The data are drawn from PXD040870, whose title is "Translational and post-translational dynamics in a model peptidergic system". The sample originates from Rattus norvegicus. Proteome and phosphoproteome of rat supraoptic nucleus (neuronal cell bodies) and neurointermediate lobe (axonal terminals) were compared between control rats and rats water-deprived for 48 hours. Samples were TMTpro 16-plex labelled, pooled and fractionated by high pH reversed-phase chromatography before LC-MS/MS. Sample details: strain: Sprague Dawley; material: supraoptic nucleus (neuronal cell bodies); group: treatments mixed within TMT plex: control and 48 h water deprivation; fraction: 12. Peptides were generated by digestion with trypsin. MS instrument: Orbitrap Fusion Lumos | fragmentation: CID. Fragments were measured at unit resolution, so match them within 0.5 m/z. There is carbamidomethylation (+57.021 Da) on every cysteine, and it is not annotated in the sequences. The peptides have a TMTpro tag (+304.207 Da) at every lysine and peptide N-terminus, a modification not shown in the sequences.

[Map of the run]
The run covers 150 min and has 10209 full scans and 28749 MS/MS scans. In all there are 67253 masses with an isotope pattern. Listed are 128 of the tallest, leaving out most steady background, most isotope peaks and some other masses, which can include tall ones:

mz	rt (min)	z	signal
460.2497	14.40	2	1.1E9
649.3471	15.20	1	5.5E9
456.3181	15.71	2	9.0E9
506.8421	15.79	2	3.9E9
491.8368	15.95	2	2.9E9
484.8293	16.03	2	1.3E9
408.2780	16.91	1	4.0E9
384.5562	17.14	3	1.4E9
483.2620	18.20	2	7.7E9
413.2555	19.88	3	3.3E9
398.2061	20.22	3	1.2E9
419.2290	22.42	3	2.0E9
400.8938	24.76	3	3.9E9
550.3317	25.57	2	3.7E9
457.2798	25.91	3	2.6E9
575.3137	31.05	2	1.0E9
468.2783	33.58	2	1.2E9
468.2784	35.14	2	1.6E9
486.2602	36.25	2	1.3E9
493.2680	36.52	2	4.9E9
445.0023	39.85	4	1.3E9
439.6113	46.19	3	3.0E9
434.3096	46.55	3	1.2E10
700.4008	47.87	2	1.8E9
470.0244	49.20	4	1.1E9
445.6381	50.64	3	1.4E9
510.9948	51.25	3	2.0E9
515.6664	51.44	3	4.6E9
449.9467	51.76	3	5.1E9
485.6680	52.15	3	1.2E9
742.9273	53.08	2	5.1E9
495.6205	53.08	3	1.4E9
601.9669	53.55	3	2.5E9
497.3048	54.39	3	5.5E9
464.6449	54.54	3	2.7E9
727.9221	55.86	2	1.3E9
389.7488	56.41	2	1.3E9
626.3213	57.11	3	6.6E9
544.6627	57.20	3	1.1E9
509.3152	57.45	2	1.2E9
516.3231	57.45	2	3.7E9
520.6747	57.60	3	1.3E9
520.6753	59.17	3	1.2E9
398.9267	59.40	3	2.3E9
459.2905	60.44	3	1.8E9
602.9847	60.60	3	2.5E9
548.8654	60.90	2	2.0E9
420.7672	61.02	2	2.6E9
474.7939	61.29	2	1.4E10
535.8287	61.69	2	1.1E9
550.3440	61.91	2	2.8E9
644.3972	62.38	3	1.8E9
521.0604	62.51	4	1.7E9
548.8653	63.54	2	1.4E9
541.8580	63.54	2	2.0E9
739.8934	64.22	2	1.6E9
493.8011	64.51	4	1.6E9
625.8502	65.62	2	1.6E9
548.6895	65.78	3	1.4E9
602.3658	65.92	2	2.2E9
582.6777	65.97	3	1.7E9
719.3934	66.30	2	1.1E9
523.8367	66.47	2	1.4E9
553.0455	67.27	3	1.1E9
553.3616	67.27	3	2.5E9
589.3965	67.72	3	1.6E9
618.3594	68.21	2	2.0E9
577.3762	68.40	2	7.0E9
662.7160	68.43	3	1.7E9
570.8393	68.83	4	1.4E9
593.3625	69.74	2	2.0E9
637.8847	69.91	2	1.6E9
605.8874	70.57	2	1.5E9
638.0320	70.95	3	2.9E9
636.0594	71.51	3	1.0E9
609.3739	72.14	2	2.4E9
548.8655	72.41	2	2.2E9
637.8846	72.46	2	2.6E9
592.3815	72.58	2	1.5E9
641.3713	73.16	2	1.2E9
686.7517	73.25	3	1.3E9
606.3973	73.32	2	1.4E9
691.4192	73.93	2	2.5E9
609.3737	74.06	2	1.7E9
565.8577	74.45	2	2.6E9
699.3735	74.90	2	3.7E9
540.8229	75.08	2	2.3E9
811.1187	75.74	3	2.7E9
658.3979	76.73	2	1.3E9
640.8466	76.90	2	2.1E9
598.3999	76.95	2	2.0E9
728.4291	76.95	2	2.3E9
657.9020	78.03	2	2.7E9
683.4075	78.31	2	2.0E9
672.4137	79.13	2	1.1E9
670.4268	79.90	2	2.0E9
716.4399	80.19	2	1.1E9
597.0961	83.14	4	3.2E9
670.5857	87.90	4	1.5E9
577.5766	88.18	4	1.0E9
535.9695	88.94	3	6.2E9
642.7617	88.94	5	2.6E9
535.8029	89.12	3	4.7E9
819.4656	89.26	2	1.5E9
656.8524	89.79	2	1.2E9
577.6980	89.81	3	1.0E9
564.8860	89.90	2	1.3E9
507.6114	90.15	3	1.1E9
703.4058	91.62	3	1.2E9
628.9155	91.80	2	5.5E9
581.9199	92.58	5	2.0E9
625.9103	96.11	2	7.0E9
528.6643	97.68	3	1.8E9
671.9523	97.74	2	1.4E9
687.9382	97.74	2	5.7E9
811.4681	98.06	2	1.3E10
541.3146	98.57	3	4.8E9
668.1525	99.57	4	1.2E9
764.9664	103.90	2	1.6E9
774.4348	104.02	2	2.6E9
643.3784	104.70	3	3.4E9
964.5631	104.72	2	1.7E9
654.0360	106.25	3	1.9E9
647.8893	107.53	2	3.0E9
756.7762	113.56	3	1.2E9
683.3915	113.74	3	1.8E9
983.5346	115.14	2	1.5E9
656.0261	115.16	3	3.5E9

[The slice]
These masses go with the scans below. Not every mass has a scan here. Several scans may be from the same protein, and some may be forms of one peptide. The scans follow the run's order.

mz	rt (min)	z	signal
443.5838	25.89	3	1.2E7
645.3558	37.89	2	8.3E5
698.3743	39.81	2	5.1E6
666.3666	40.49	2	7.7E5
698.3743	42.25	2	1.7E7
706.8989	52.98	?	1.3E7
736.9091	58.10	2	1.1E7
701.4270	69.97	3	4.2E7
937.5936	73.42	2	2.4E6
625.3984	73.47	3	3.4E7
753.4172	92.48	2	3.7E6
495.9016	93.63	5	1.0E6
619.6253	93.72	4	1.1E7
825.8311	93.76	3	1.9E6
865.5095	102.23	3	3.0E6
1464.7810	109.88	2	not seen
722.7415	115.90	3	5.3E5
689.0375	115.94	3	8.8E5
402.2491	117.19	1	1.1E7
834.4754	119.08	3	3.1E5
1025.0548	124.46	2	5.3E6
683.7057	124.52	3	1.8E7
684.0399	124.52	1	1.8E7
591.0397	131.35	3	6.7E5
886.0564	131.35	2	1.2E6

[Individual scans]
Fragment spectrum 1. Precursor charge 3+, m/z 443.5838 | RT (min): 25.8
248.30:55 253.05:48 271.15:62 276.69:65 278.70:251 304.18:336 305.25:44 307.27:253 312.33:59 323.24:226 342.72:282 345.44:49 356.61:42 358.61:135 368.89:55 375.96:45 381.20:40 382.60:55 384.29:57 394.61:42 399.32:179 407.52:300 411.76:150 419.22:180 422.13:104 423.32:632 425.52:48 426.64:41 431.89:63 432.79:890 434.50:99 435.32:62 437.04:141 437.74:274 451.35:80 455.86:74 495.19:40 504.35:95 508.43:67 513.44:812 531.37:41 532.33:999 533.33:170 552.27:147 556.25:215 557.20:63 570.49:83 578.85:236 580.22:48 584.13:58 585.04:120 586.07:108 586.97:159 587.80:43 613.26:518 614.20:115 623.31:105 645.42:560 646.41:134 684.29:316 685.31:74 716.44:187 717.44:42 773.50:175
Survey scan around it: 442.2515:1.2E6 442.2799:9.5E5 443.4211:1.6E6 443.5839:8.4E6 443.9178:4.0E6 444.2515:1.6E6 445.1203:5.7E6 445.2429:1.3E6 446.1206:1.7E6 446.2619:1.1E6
Fragment matches: 556.25 y4, 278.70 y4(2+), 613.26 y5, 307.27 y5(2+), 684.29 y6, 342.72 y6(2+), 399.32 y7(2+), 532.33 b2, 645.42 b3, 323.24 b3(2+), 716.44 b4, 358.61 b4(2+), 773.50 b5, 504.35 a2, 437.74 parent-H2O(3+), 533.33 b2 M+1, 557.20 y4 M+1, 614.20 y5 M+1, 646.41 b3 M+1, 685.31 y6 M+1, 717.44 b4 M+1
Matches: {"RAIAGDEHR": 0.90}
From: Serine/threonine-protein phosphatase 5 (Ppp5c, P53042)

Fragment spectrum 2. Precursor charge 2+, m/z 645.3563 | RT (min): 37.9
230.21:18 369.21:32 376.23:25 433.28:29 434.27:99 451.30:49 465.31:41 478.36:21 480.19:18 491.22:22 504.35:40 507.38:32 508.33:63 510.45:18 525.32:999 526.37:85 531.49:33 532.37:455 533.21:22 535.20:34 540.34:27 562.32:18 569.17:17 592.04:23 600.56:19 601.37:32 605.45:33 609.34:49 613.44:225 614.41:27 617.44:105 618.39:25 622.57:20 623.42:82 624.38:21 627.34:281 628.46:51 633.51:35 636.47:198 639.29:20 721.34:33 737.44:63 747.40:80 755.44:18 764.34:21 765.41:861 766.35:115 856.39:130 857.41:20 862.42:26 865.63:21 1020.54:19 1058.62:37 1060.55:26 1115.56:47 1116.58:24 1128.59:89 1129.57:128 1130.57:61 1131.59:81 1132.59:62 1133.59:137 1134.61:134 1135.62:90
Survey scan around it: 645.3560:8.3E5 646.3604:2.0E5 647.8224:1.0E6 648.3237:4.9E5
Fragment matches: 525.32 y5, 856.39 y8, 434.27 b1, 535.20 b2, 765.41 b4, 862.42 b5, 1058.62 b7, 1115.56 b8, 508.33 y5-NH3, 747.40 b4-H2O, 526.37 y5 M+1, 766.35 b4 M+1, 857.41 y8 M+1, 1116.58 b8 M+1
Matches: {"ETTEPPVGR": 0.99}
From: Kinesin family member 7 (Kif7, A0ABK0LGI9)

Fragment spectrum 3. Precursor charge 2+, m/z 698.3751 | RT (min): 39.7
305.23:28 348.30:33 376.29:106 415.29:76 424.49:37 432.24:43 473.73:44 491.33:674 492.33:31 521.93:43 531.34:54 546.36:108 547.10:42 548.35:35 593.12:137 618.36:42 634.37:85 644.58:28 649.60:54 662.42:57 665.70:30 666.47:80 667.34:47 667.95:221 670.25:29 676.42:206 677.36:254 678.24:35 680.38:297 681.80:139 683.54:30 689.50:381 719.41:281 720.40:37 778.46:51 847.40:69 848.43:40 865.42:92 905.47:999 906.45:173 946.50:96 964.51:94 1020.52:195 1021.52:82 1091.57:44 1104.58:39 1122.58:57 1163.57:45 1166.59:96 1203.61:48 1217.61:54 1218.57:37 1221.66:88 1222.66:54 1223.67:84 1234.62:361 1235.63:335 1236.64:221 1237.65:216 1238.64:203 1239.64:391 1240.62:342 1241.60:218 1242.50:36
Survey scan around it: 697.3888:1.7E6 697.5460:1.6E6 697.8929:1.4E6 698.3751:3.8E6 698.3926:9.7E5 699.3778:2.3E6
Fragment matches: 432.24 y4, 618.36 y6, 719.41 y7, 905.47 y9, 1020.52 y10, 376.29 b1, 491.33 b2, 548.35 b3, 677.36 b4, 778.46 b5, 865.42 b6, 964.51 b7, 1122.58 b9, 1221.66 b10, 415.29 y4-NH3, 847.40 b6-H2O, 946.50 b7-H2O, 1104.58 b9-H2O, 1203.61 b10-H2O, 348.30 a1, 689.50 parent-H2O(2+), 492.33 b2 M+1, 678.24 b4 M+1, 720.40 y7 M+1, 906.45 y9 M+1, 1222.66 b10 M+1
Matches: {"AN[+0.9840]GETSVGTVR": 0.99}
From: Sodium/calcium exchanger 2 (Slc8a2, P48768)

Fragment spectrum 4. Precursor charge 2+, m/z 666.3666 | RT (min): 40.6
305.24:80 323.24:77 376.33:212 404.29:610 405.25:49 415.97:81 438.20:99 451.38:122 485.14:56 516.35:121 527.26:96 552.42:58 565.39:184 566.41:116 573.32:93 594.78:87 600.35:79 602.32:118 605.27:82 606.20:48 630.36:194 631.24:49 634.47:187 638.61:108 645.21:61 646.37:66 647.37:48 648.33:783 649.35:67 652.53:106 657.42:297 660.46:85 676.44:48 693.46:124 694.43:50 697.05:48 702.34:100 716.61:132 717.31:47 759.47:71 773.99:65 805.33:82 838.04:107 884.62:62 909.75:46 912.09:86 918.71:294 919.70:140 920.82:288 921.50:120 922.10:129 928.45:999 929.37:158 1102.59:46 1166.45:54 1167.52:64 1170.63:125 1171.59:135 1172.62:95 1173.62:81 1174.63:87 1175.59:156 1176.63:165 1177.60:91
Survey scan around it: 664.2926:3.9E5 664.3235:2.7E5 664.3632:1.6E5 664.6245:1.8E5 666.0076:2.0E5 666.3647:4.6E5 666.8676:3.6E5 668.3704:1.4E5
Fragment matches: 573.32 y6, 702.34 y7, 928.45 y9, 404.29 b1, 630.36 b3, 759.47 b4, 376.33 a1, 602.32 a3, 657.42 parent-H2O(2+), 405.25 b1 M+1, 631.24 b3 M+1, 929.37 y9 M+1
Matches: {"VPEEQAAGAR": 0.55}
From: Kinesin family member 7 (Kif7, A0ABK0LGI9), if the peptide is right

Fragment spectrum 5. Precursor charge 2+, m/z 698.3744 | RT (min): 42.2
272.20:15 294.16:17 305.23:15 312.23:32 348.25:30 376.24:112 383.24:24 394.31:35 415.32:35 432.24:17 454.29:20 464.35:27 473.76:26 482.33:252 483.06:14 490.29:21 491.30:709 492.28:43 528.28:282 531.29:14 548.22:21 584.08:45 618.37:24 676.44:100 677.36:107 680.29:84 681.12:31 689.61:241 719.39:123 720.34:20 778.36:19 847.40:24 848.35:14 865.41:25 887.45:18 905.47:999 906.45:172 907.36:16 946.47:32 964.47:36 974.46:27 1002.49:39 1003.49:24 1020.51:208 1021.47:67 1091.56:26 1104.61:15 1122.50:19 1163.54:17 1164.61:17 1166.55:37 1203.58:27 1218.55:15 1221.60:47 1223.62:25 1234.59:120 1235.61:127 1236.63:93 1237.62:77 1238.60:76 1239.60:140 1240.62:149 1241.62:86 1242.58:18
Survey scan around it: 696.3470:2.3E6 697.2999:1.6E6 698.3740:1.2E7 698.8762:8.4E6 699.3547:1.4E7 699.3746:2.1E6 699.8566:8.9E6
The same precursor as scan 3, but 2 min later. Shared peaks include that scan's b6, b7, b10, y4, y6, y7, y9 and y10.
Fragment matches: 432.24 y4, 618.37 y6, 719.39 y7, 905.47 y9, 1020.51 y10, 376.24 b1, 491.30 b2, 548.22 b3, 677.36 b4, 778.36 b5, 865.41 b6, 964.47 b7, 1021.47 b8, 1221.60 b10, 415.32 y4-NH3, 887.45 y9-H2O, 1002.49 y10-H2O, 847.40 b6-H2O, 946.47 b7-H2O, 1203.58 b10-H2O, 348.25 a1, 689.61 parent-H2O(2+), 492.28 b2 M+1, 720.34 y7 M+1, 906.45 y9 M+1
Matches: {"AN[+0.9840]GETSVGTVR": 0.99}
From: Sodium/calcium exchanger 2 (Slc8a2, P48768)

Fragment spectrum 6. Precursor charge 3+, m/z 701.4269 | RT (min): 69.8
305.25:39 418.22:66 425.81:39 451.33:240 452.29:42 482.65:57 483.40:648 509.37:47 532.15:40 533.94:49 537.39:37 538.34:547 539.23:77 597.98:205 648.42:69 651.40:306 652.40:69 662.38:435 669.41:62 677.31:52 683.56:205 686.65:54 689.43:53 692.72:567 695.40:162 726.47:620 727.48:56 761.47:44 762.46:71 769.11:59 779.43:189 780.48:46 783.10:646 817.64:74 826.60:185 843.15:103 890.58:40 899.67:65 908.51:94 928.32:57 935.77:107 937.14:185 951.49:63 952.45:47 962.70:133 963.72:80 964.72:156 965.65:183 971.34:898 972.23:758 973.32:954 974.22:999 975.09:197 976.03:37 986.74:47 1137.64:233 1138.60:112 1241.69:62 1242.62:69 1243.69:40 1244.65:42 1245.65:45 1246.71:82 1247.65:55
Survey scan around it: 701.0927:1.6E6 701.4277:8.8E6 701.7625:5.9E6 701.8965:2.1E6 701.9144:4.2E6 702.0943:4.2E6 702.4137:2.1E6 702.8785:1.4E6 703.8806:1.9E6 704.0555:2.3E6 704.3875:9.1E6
Fragment matches: 451.33 y1, 538.34 y2, 651.40 y3, 779.43 y4, 908.51 y5, 1137.64 y7, 843.15 y9(2+), 418.22 b1, 425.81 b2(2+), 965.65 b3, 483.40 b3(2+), 533.94 b4(2+), 597.98 b5(2+), 662.38 b6(2+), 726.47 b7(2+), 783.10 b8(2+), 826.60 b9(2+), 761.47 y4-H2O, 762.46 y4-NH3, 695.40 parent-H2O(3+), 452.29 y1 M+1, 539.23 y2 M+1, 652.40 y3 M+1, 780.48 y4 M+1, 1138.60 y7 M+1
Matches: {"LKDTQEQLSK": 0.99}
From: Rho-associated protein kinase 2 (Rock2, Q62868)

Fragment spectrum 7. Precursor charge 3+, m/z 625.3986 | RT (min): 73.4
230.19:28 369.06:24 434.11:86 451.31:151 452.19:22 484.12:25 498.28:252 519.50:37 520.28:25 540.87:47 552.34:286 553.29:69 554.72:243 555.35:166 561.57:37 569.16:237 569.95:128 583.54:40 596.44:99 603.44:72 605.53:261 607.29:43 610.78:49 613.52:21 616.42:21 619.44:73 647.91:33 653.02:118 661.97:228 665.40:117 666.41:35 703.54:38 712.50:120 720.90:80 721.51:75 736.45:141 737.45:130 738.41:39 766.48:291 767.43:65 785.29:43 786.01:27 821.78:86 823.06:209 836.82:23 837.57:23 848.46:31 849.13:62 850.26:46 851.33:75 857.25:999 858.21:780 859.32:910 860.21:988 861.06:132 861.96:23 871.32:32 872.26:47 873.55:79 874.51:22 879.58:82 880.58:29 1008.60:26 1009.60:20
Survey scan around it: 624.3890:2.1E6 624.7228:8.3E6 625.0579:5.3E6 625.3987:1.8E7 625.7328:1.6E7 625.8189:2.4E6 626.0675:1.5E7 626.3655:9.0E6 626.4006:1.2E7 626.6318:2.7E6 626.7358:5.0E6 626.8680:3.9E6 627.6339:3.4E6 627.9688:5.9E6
Fragment matches: 451.31 y1, 552.34 y2, 665.40 y3, 766.48 y4, 879.58 y5, 1008.60 y6, 720.90 y7(2+), 498.28 b3(2+), 554.72 b4(2+), 605.53 b5(2+), 661.97 b6(2+), 596.44 b5-H2O(2+), 653.02 b6-H2O(2+), 434.11 b1 or b2(2+), 452.19 y1 M+1, 553.29 y2 M+1, 666.41 y3 M+1, 767.43 y4 M+1, 880.58 y5 M+1, 1009.60 y6 M+1
Matches: {"EKEITITK": 0.99}
From: Sodium/calcium exchanger 2 (Slc8a2, P48768)

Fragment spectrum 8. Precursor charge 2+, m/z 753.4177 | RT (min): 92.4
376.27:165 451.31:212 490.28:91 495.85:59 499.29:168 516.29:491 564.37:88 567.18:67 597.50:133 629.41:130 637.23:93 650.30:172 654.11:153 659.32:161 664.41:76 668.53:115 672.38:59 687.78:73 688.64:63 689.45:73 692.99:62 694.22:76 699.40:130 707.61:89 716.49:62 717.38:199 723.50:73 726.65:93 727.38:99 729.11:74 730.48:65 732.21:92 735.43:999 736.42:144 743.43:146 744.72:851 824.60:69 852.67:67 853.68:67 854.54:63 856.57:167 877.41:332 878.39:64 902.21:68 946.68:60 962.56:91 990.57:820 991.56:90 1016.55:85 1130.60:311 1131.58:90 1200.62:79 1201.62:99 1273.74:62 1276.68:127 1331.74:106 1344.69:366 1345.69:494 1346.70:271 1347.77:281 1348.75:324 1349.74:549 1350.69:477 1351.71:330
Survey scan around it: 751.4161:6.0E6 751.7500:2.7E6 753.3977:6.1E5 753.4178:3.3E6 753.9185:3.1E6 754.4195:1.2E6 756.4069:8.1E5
Fragment matches: 516.29 y4, 629.41 y5, 743.43 y6, 856.57 y7, 1016.55 y8, 1130.60 y9, 376.27 b1, 490.28 b2, 650.30 b3, 877.41 b5, 990.57 b6, 1200.62 b8, 1331.74 b9, 499.29 y4-NH3, 735.43 a4, 962.56 a6, 744.72 parent-H2O(2+), 878.39 b5 M+1, 991.56 b6 M+1, 1131.58 y9 M+1
Matches: {"ANCINIPLMR": 0.99}
From: Sideroflexin-1 (Sfxn1, Q63965) (or a close relative)

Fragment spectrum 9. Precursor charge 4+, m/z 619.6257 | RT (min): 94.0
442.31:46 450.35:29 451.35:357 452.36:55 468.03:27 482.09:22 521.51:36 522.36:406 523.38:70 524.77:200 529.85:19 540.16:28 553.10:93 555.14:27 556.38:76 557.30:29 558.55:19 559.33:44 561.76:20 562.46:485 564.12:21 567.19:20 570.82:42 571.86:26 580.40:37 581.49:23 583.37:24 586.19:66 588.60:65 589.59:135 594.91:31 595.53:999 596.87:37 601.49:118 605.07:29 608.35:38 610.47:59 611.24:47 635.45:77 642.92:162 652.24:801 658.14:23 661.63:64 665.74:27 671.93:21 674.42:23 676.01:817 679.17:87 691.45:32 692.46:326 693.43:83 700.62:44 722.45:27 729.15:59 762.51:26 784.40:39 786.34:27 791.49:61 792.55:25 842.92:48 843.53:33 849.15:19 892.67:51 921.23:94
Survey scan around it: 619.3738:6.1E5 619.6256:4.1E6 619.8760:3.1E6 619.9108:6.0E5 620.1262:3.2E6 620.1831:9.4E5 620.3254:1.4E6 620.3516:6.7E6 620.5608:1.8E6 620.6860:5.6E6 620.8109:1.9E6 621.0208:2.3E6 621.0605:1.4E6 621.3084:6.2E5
Fragment matches: 451.35 y1, 522.36 y2, 635.45 y3, 692.46 y4, 791.49 y5, 679.17 y13(3+), 442.31 b1, 601.49 b5(2+), 524.77 b8(3+), 562.46 b9(3+), 595.53 b10(3+), 921.23 b11(2+), 652.24 b12(3+), 676.01 b13(3+), 452.36 y1 M+1, 523.38 y2 M+1, 693.43 y4 M+1, 792.55 y5 M+1
Matches: {"HPDKDLEQLVGIAK": 0.99}
From: Sodium/calcium exchanger 2 (Slc8a2, P48768)

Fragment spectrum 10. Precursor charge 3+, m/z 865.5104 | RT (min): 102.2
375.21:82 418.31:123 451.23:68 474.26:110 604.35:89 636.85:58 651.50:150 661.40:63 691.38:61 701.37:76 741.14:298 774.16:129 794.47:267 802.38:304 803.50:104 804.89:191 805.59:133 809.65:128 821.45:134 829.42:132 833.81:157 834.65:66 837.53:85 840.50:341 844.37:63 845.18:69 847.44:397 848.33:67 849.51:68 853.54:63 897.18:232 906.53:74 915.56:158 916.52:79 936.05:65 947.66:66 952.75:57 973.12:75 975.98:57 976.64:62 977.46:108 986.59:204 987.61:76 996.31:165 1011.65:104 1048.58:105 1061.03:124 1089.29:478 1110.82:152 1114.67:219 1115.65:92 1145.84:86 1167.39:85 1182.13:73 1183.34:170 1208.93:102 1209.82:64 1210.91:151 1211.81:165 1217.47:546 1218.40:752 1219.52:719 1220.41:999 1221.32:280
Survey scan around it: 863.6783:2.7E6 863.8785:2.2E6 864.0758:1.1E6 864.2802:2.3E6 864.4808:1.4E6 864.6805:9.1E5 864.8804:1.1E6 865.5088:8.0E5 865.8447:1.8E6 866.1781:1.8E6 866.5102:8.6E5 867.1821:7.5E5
Fragment matches: 375.21 y3, 474.26 y4, 701.37 y6, 802.38 y7, 915.56 y8, 986.59 y9, 1114.67 y10, 774.16 y11(2+), 809.65 y12(2+), 845.18 y13(2+), 952.75 y15(2+), 996.31 y16(2+), 1089.29 y18(2+), 418.31 b1, 604.35 b3, 691.38 b4, 906.53 b6, 977.46 b7, 1048.58 b8, 741.14 b9(2+), 804.89 b10(2+), 840.50 b11(2+), 897.18 b12(2+), 947.66 b13(2+), 1011.65 b14(2+), 1110.82 b16(2+), 1167.39 b17(2+), 1210.91 b18(2+), 1061.03 b15(2+) or y17(2+), 803.50 y7 M+1, 916.52 y8 M+1, 987.61 y9 M+1, 1115.65 y10 M+1
Matches: {"LGESTNAAKQAITQVVISR": 0.99}
From: Sideroflexin-1 (Sfxn1, Q63965)

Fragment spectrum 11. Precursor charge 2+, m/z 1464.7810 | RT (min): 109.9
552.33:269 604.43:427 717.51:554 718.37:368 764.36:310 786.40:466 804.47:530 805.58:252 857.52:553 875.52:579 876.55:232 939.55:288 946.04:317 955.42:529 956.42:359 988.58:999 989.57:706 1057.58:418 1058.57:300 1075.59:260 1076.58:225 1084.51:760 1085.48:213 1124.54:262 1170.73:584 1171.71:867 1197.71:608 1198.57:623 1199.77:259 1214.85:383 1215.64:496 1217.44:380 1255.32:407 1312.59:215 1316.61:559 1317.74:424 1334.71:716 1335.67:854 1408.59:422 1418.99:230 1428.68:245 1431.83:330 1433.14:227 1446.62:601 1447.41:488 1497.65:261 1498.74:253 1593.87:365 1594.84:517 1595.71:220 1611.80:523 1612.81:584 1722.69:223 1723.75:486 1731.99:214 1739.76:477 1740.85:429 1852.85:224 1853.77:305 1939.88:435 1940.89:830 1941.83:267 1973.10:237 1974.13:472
Fragment matches: 552.33 y2, 955.42 y5, 1084.51 y6, 1197.71 y7, 1334.71 y8, 1497.65 y9, 1611.80 y10, 1739.76 y11, 1852.85 y12, 1939.88 y13, 604.43 b3, 717.51 b4, 804.47 b5, 875.52 b6, 988.58 b7, 1075.59 b8, 1593.87 b12, 1973.10 b15, 1124.54 b17(2+), 786.40 b5-H2O, 857.52 b6-H2O, 1057.58 b8-H2O, 1170.73 b9-H2O, 805.58 b5 M+1, 876.55 b6 M+1, 956.42 y5 M+1, 989.57 b7 M+1, 1058.57 b8-H2O M+1, 1076.58 b8 M+1, 1085.48 y6 M+1, 1498.74 y9 M+1, 1612.81 y10 M+1, 1740.85 y11 M+1, 1853.77 y12 M+1
Matches: {"DALLSALSIQNYHLECNETK via the M+1 peak": 0.85, "DALLSALSIQN[+0.9840]YHLECNETK": 0.10}
A deamidated peptide is hard to tell from a heavier isotope of the unmodified one.
From: Spectrin beta chain (Sptbn1, A6JQC5)

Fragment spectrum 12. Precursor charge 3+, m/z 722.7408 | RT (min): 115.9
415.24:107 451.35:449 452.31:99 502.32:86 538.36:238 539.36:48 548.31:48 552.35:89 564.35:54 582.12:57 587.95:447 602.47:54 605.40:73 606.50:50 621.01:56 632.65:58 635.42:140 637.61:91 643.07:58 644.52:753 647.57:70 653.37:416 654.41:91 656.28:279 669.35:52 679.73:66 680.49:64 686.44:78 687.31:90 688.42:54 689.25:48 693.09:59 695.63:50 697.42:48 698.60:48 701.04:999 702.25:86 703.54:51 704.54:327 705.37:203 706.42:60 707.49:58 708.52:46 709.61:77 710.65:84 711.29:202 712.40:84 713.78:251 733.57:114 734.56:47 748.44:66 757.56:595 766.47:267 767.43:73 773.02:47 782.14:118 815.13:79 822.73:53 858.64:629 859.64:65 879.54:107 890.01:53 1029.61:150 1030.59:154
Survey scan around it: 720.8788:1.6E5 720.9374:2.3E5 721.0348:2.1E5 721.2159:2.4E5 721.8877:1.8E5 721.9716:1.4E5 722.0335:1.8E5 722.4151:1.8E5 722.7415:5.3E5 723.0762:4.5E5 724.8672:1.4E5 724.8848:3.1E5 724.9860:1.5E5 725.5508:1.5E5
Fragment matches: 451.35 y1, 538.36 y2, 653.37 y3, 766.47 y4, 879.54 y5, 605.40 b3, 552.35 b7(2+), 587.95 b8(2+), 644.52 b9(2+), 701.04 b10(2+), 757.56 b11(2+), 858.64 b13(2+), 635.42 y3-H2O or b9-H2O(2+), 452.31 y1 M+1, 539.36 y2 M+1, 654.41 y3 M+1, 767.43 y4 M+1
Matches: {"QGDSPWQAILLDSK": 0.99}
From: Vitamin K-dependent protein C (Proc, P31394)

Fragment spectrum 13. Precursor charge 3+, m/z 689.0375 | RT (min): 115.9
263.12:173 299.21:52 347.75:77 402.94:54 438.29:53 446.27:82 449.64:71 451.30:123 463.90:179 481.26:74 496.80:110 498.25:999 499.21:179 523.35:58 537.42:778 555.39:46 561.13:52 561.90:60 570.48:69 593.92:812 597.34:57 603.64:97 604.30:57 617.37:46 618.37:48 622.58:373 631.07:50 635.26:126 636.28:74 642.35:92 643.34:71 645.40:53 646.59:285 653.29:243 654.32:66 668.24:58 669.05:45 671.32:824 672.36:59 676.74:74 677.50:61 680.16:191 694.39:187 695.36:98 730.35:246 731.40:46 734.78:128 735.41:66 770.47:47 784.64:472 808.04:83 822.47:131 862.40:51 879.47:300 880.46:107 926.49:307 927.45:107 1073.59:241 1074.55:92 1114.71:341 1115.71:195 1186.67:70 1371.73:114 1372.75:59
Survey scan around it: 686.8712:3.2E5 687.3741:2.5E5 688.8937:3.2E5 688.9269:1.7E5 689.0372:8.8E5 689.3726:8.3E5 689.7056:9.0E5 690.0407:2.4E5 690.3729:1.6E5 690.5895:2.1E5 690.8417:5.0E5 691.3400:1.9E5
Fragment matches: 498.25 y4, 597.34 y5, 299.21 y5(2+), 694.39 y6, 347.75 y6(2+), 822.47 y7, 879.47 y8, 496.80 y9(2+), 570.48 y10(2+), 668.24 y12(2+), 730.35 b3, 926.49 b5, 463.90 b5(2+), 1073.59 b6, 537.42 b6(2+), 1186.67 b7, 593.92 b7(2+), 622.58 b8(2+), 1371.73 b9, 734.78 b10(2+), 784.64 b11(2+), 481.26 y4-NH3, 862.40 y8-NH3, 555.39 a2, 499.21 y4 M+1, 695.36 y6 M+1, 731.40 b3 M+1, 880.46 y8 M+1, 927.45 b5 M+1, 1074.55 b6 M+1, 1372.75 b9 M+1
Matches: {"M[+15.9949]MFPVFLGQPVPPER": 0.55, "MM[+15.9949]FPVFLGQPVPPER": 0.45}
Same sequence; the site is what is uncertain.
From: glutathione transferase (Gstt3, A0A8I6GKZ0)

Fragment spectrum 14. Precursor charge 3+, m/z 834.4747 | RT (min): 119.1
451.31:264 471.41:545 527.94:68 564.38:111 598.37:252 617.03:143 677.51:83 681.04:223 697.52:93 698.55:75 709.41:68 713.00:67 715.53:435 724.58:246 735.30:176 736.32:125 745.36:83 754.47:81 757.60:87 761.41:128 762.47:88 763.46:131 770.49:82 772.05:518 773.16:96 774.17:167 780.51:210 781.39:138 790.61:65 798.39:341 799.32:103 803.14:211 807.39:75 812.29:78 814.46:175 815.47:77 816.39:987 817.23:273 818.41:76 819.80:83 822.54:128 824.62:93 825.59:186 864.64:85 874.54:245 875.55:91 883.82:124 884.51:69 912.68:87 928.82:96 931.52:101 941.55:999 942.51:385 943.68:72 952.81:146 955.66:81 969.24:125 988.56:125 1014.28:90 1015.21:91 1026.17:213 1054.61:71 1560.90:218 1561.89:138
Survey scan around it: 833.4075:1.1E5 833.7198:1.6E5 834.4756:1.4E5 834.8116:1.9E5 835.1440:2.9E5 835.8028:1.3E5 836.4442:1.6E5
Fragment matches: 451.31 y1, 598.37 y2, 697.52 y3, 941.55 y5, 471.41 y5(2+), 1054.61 y6, 527.94 y6(2+), 757.60 y10(2+), 814.46 y12(2+), 761.41 b4, 874.54 b5, 931.52 b6, 988.56 b7, 617.03 b9(2+), 681.04 b10(2+), 724.58 b11(2+), 1560.90 b12, 952.81 b15(2+), 1026.17 b16(2+), 715.53 b11-H2O(2+), 772.05 b12-H2O(2+), 875.55 b5 M+1, 942.51 y5 M+1, 1561.89 b12 M+1
Matches: {"IQSQIGGPFQSLPM[+15.9949]VFK": 0.99}
From: Mitochondrial nicotinamide adenine dinucleotide transporter SLC25A51 (Slc25a51, Q52KK3)

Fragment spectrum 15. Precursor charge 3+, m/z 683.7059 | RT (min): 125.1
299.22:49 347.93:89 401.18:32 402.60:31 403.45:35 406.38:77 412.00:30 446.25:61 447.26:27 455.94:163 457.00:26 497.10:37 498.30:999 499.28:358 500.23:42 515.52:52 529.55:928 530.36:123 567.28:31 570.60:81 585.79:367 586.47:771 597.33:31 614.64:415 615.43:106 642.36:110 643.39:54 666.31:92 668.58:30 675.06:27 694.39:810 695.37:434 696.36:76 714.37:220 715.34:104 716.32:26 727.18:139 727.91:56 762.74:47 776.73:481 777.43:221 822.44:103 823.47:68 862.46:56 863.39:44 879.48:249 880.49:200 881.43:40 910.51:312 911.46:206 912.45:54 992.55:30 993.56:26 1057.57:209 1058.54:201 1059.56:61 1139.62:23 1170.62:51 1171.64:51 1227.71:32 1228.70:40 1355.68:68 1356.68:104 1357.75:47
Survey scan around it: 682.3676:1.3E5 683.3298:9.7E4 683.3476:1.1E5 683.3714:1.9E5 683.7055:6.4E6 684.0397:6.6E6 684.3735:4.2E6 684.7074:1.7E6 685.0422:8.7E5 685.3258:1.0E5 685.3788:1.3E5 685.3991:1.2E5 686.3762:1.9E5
Fragment matches: 401.18 y3, 498.30 y4, 597.33 y5, 299.22 y5(2+), 694.39 y6, 347.93 y6(2+), 822.44 y7, 412.00 y7(2+), 879.48 y8, 992.55 y9, 1139.62 y10, 570.60 y10(2+), 668.58 y12(2+), 567.28 b2, 714.37 b3, 910.51 b5, 455.94 b5(2+), 1057.57 b6, 529.55 b6(2+), 1170.62 b7, 585.79 b7(2+), 1227.71 b8, 614.64 b8(2+), 1355.68 b9, 727.18 b10(2+), 776.73 b11(2+), 862.46 y8-NH3, 499.28 y4 M+1, 695.37 y6 M+1, 715.34 b3 M+1, 823.47 y7 M+1, 911.46 b5 M+1
Matches: {"MMFPVFLGQPVPPER": 0.99}
From: glutathione transferase (Gstt3, A0A8I6GKZ0)

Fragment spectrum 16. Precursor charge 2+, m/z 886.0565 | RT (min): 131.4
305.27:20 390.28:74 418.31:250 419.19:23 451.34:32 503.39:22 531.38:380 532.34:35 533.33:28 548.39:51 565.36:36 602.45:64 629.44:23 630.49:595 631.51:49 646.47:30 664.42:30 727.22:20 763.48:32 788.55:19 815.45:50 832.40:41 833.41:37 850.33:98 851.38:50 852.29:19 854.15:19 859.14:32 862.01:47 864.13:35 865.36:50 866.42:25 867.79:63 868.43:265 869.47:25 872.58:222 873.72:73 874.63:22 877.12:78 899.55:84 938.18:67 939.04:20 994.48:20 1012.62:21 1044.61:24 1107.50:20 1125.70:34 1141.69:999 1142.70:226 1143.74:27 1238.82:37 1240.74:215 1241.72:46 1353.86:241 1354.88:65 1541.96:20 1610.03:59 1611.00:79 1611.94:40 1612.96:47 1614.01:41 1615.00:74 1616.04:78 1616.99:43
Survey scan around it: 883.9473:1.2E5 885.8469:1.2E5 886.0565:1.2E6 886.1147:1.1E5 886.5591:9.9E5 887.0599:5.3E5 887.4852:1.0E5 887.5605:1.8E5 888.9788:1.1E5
Fragment matches: 533.33 y5, 646.47 y6, 872.58 y8, 1044.61 y10, 1141.69 y11, 1240.74 y12, 1353.86 y13, 418.31 b1, 531.38 b2, 630.49 b3, 899.55 b6, 1012.62 b7, 1125.70 b8, 1238.82 b9, 629.44 y6-NH3, 390.28 a1, 503.39 a2, 602.45 a3, 877.12 parent-H2O(2+), 419.19 b1 M+1, 532.34 b2 M+1, 631.51 b3 M+1, 873.72 y8 M+1, 1142.70 y11 M+1, 1241.72 y12 M+1, 1354.88 y13 M+1
Matches: {"LLVPGDLLILTGSR": 0.99}
From: Cation-transporting ATPase (Atp13a4, F1M9L4)

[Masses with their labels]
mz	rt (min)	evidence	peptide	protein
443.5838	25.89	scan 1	RAIAGDEHR	Ppp5c
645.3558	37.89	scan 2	ETTEPPVGR	Kif7
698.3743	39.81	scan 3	AN[+0.9840]GETSVGTVR	Slc8a2
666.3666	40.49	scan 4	VPEEQAAGAR (uncertain)	Kif7, if the peptide is right
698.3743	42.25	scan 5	AN[+0.9840]GETSVGTVR	Slc8a2
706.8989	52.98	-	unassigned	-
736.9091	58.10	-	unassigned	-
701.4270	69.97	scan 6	LKDTQEQLSK	Rock2
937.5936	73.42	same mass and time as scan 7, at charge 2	EKEITITK	Slc8a2
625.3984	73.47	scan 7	EKEITITK	Slc8a2
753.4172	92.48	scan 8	ANCINIPLMR	Sfxn1 (or a close relative)
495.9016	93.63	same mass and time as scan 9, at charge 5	HPDKDLEQLVGIAK	Slc8a2
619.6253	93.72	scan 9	HPDKDLEQLVGIAK	Slc8a2
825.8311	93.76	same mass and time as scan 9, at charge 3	HPDKDLEQLVGIAK	Slc8a2
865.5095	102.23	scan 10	LGESTNAAKQAITQVVISR	Sfxn1
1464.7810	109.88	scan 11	DALLSALSIQNYHLECNETK via the M+1 peak	Sptbn1
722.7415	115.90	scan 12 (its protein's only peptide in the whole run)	QGDSPWQAILLDSK	Proc (rests on one peptide)
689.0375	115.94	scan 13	M[+15.9949]MFPVFLGQPVPPER (site uncertain)	Gstt3
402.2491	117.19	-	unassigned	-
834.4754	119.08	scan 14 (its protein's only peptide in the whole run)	IQSQIGGPFQSLPM[+15.9949]VFK	Slc25a51 (rests on one peptide)
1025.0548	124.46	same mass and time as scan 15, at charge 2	MMFPVFLGQPVPPER	Gstt3
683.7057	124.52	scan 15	MMFPVFLGQPVPPER	Gstt3
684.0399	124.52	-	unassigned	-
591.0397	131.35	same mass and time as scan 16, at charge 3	LLVPGDLLILTGSR	Atp13a4
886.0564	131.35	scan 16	LLVPGDLLILTGSR	Atp13a4

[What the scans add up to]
- Scans 3, 5, 7 and 9: 3 peptides of Sodium/calcium exchanger 2 (Slc8a2, P48768). These scans cover residues 104-122 and 326-339 of its 921 residues.
- Scans 8 and 10: 2 peptides of Sideroflexin-1 (Sfxn1, Q63965). These scans cover residues 188-197 and 215-233 of its 322 residues. 1 of the peptides could also come from a close relative.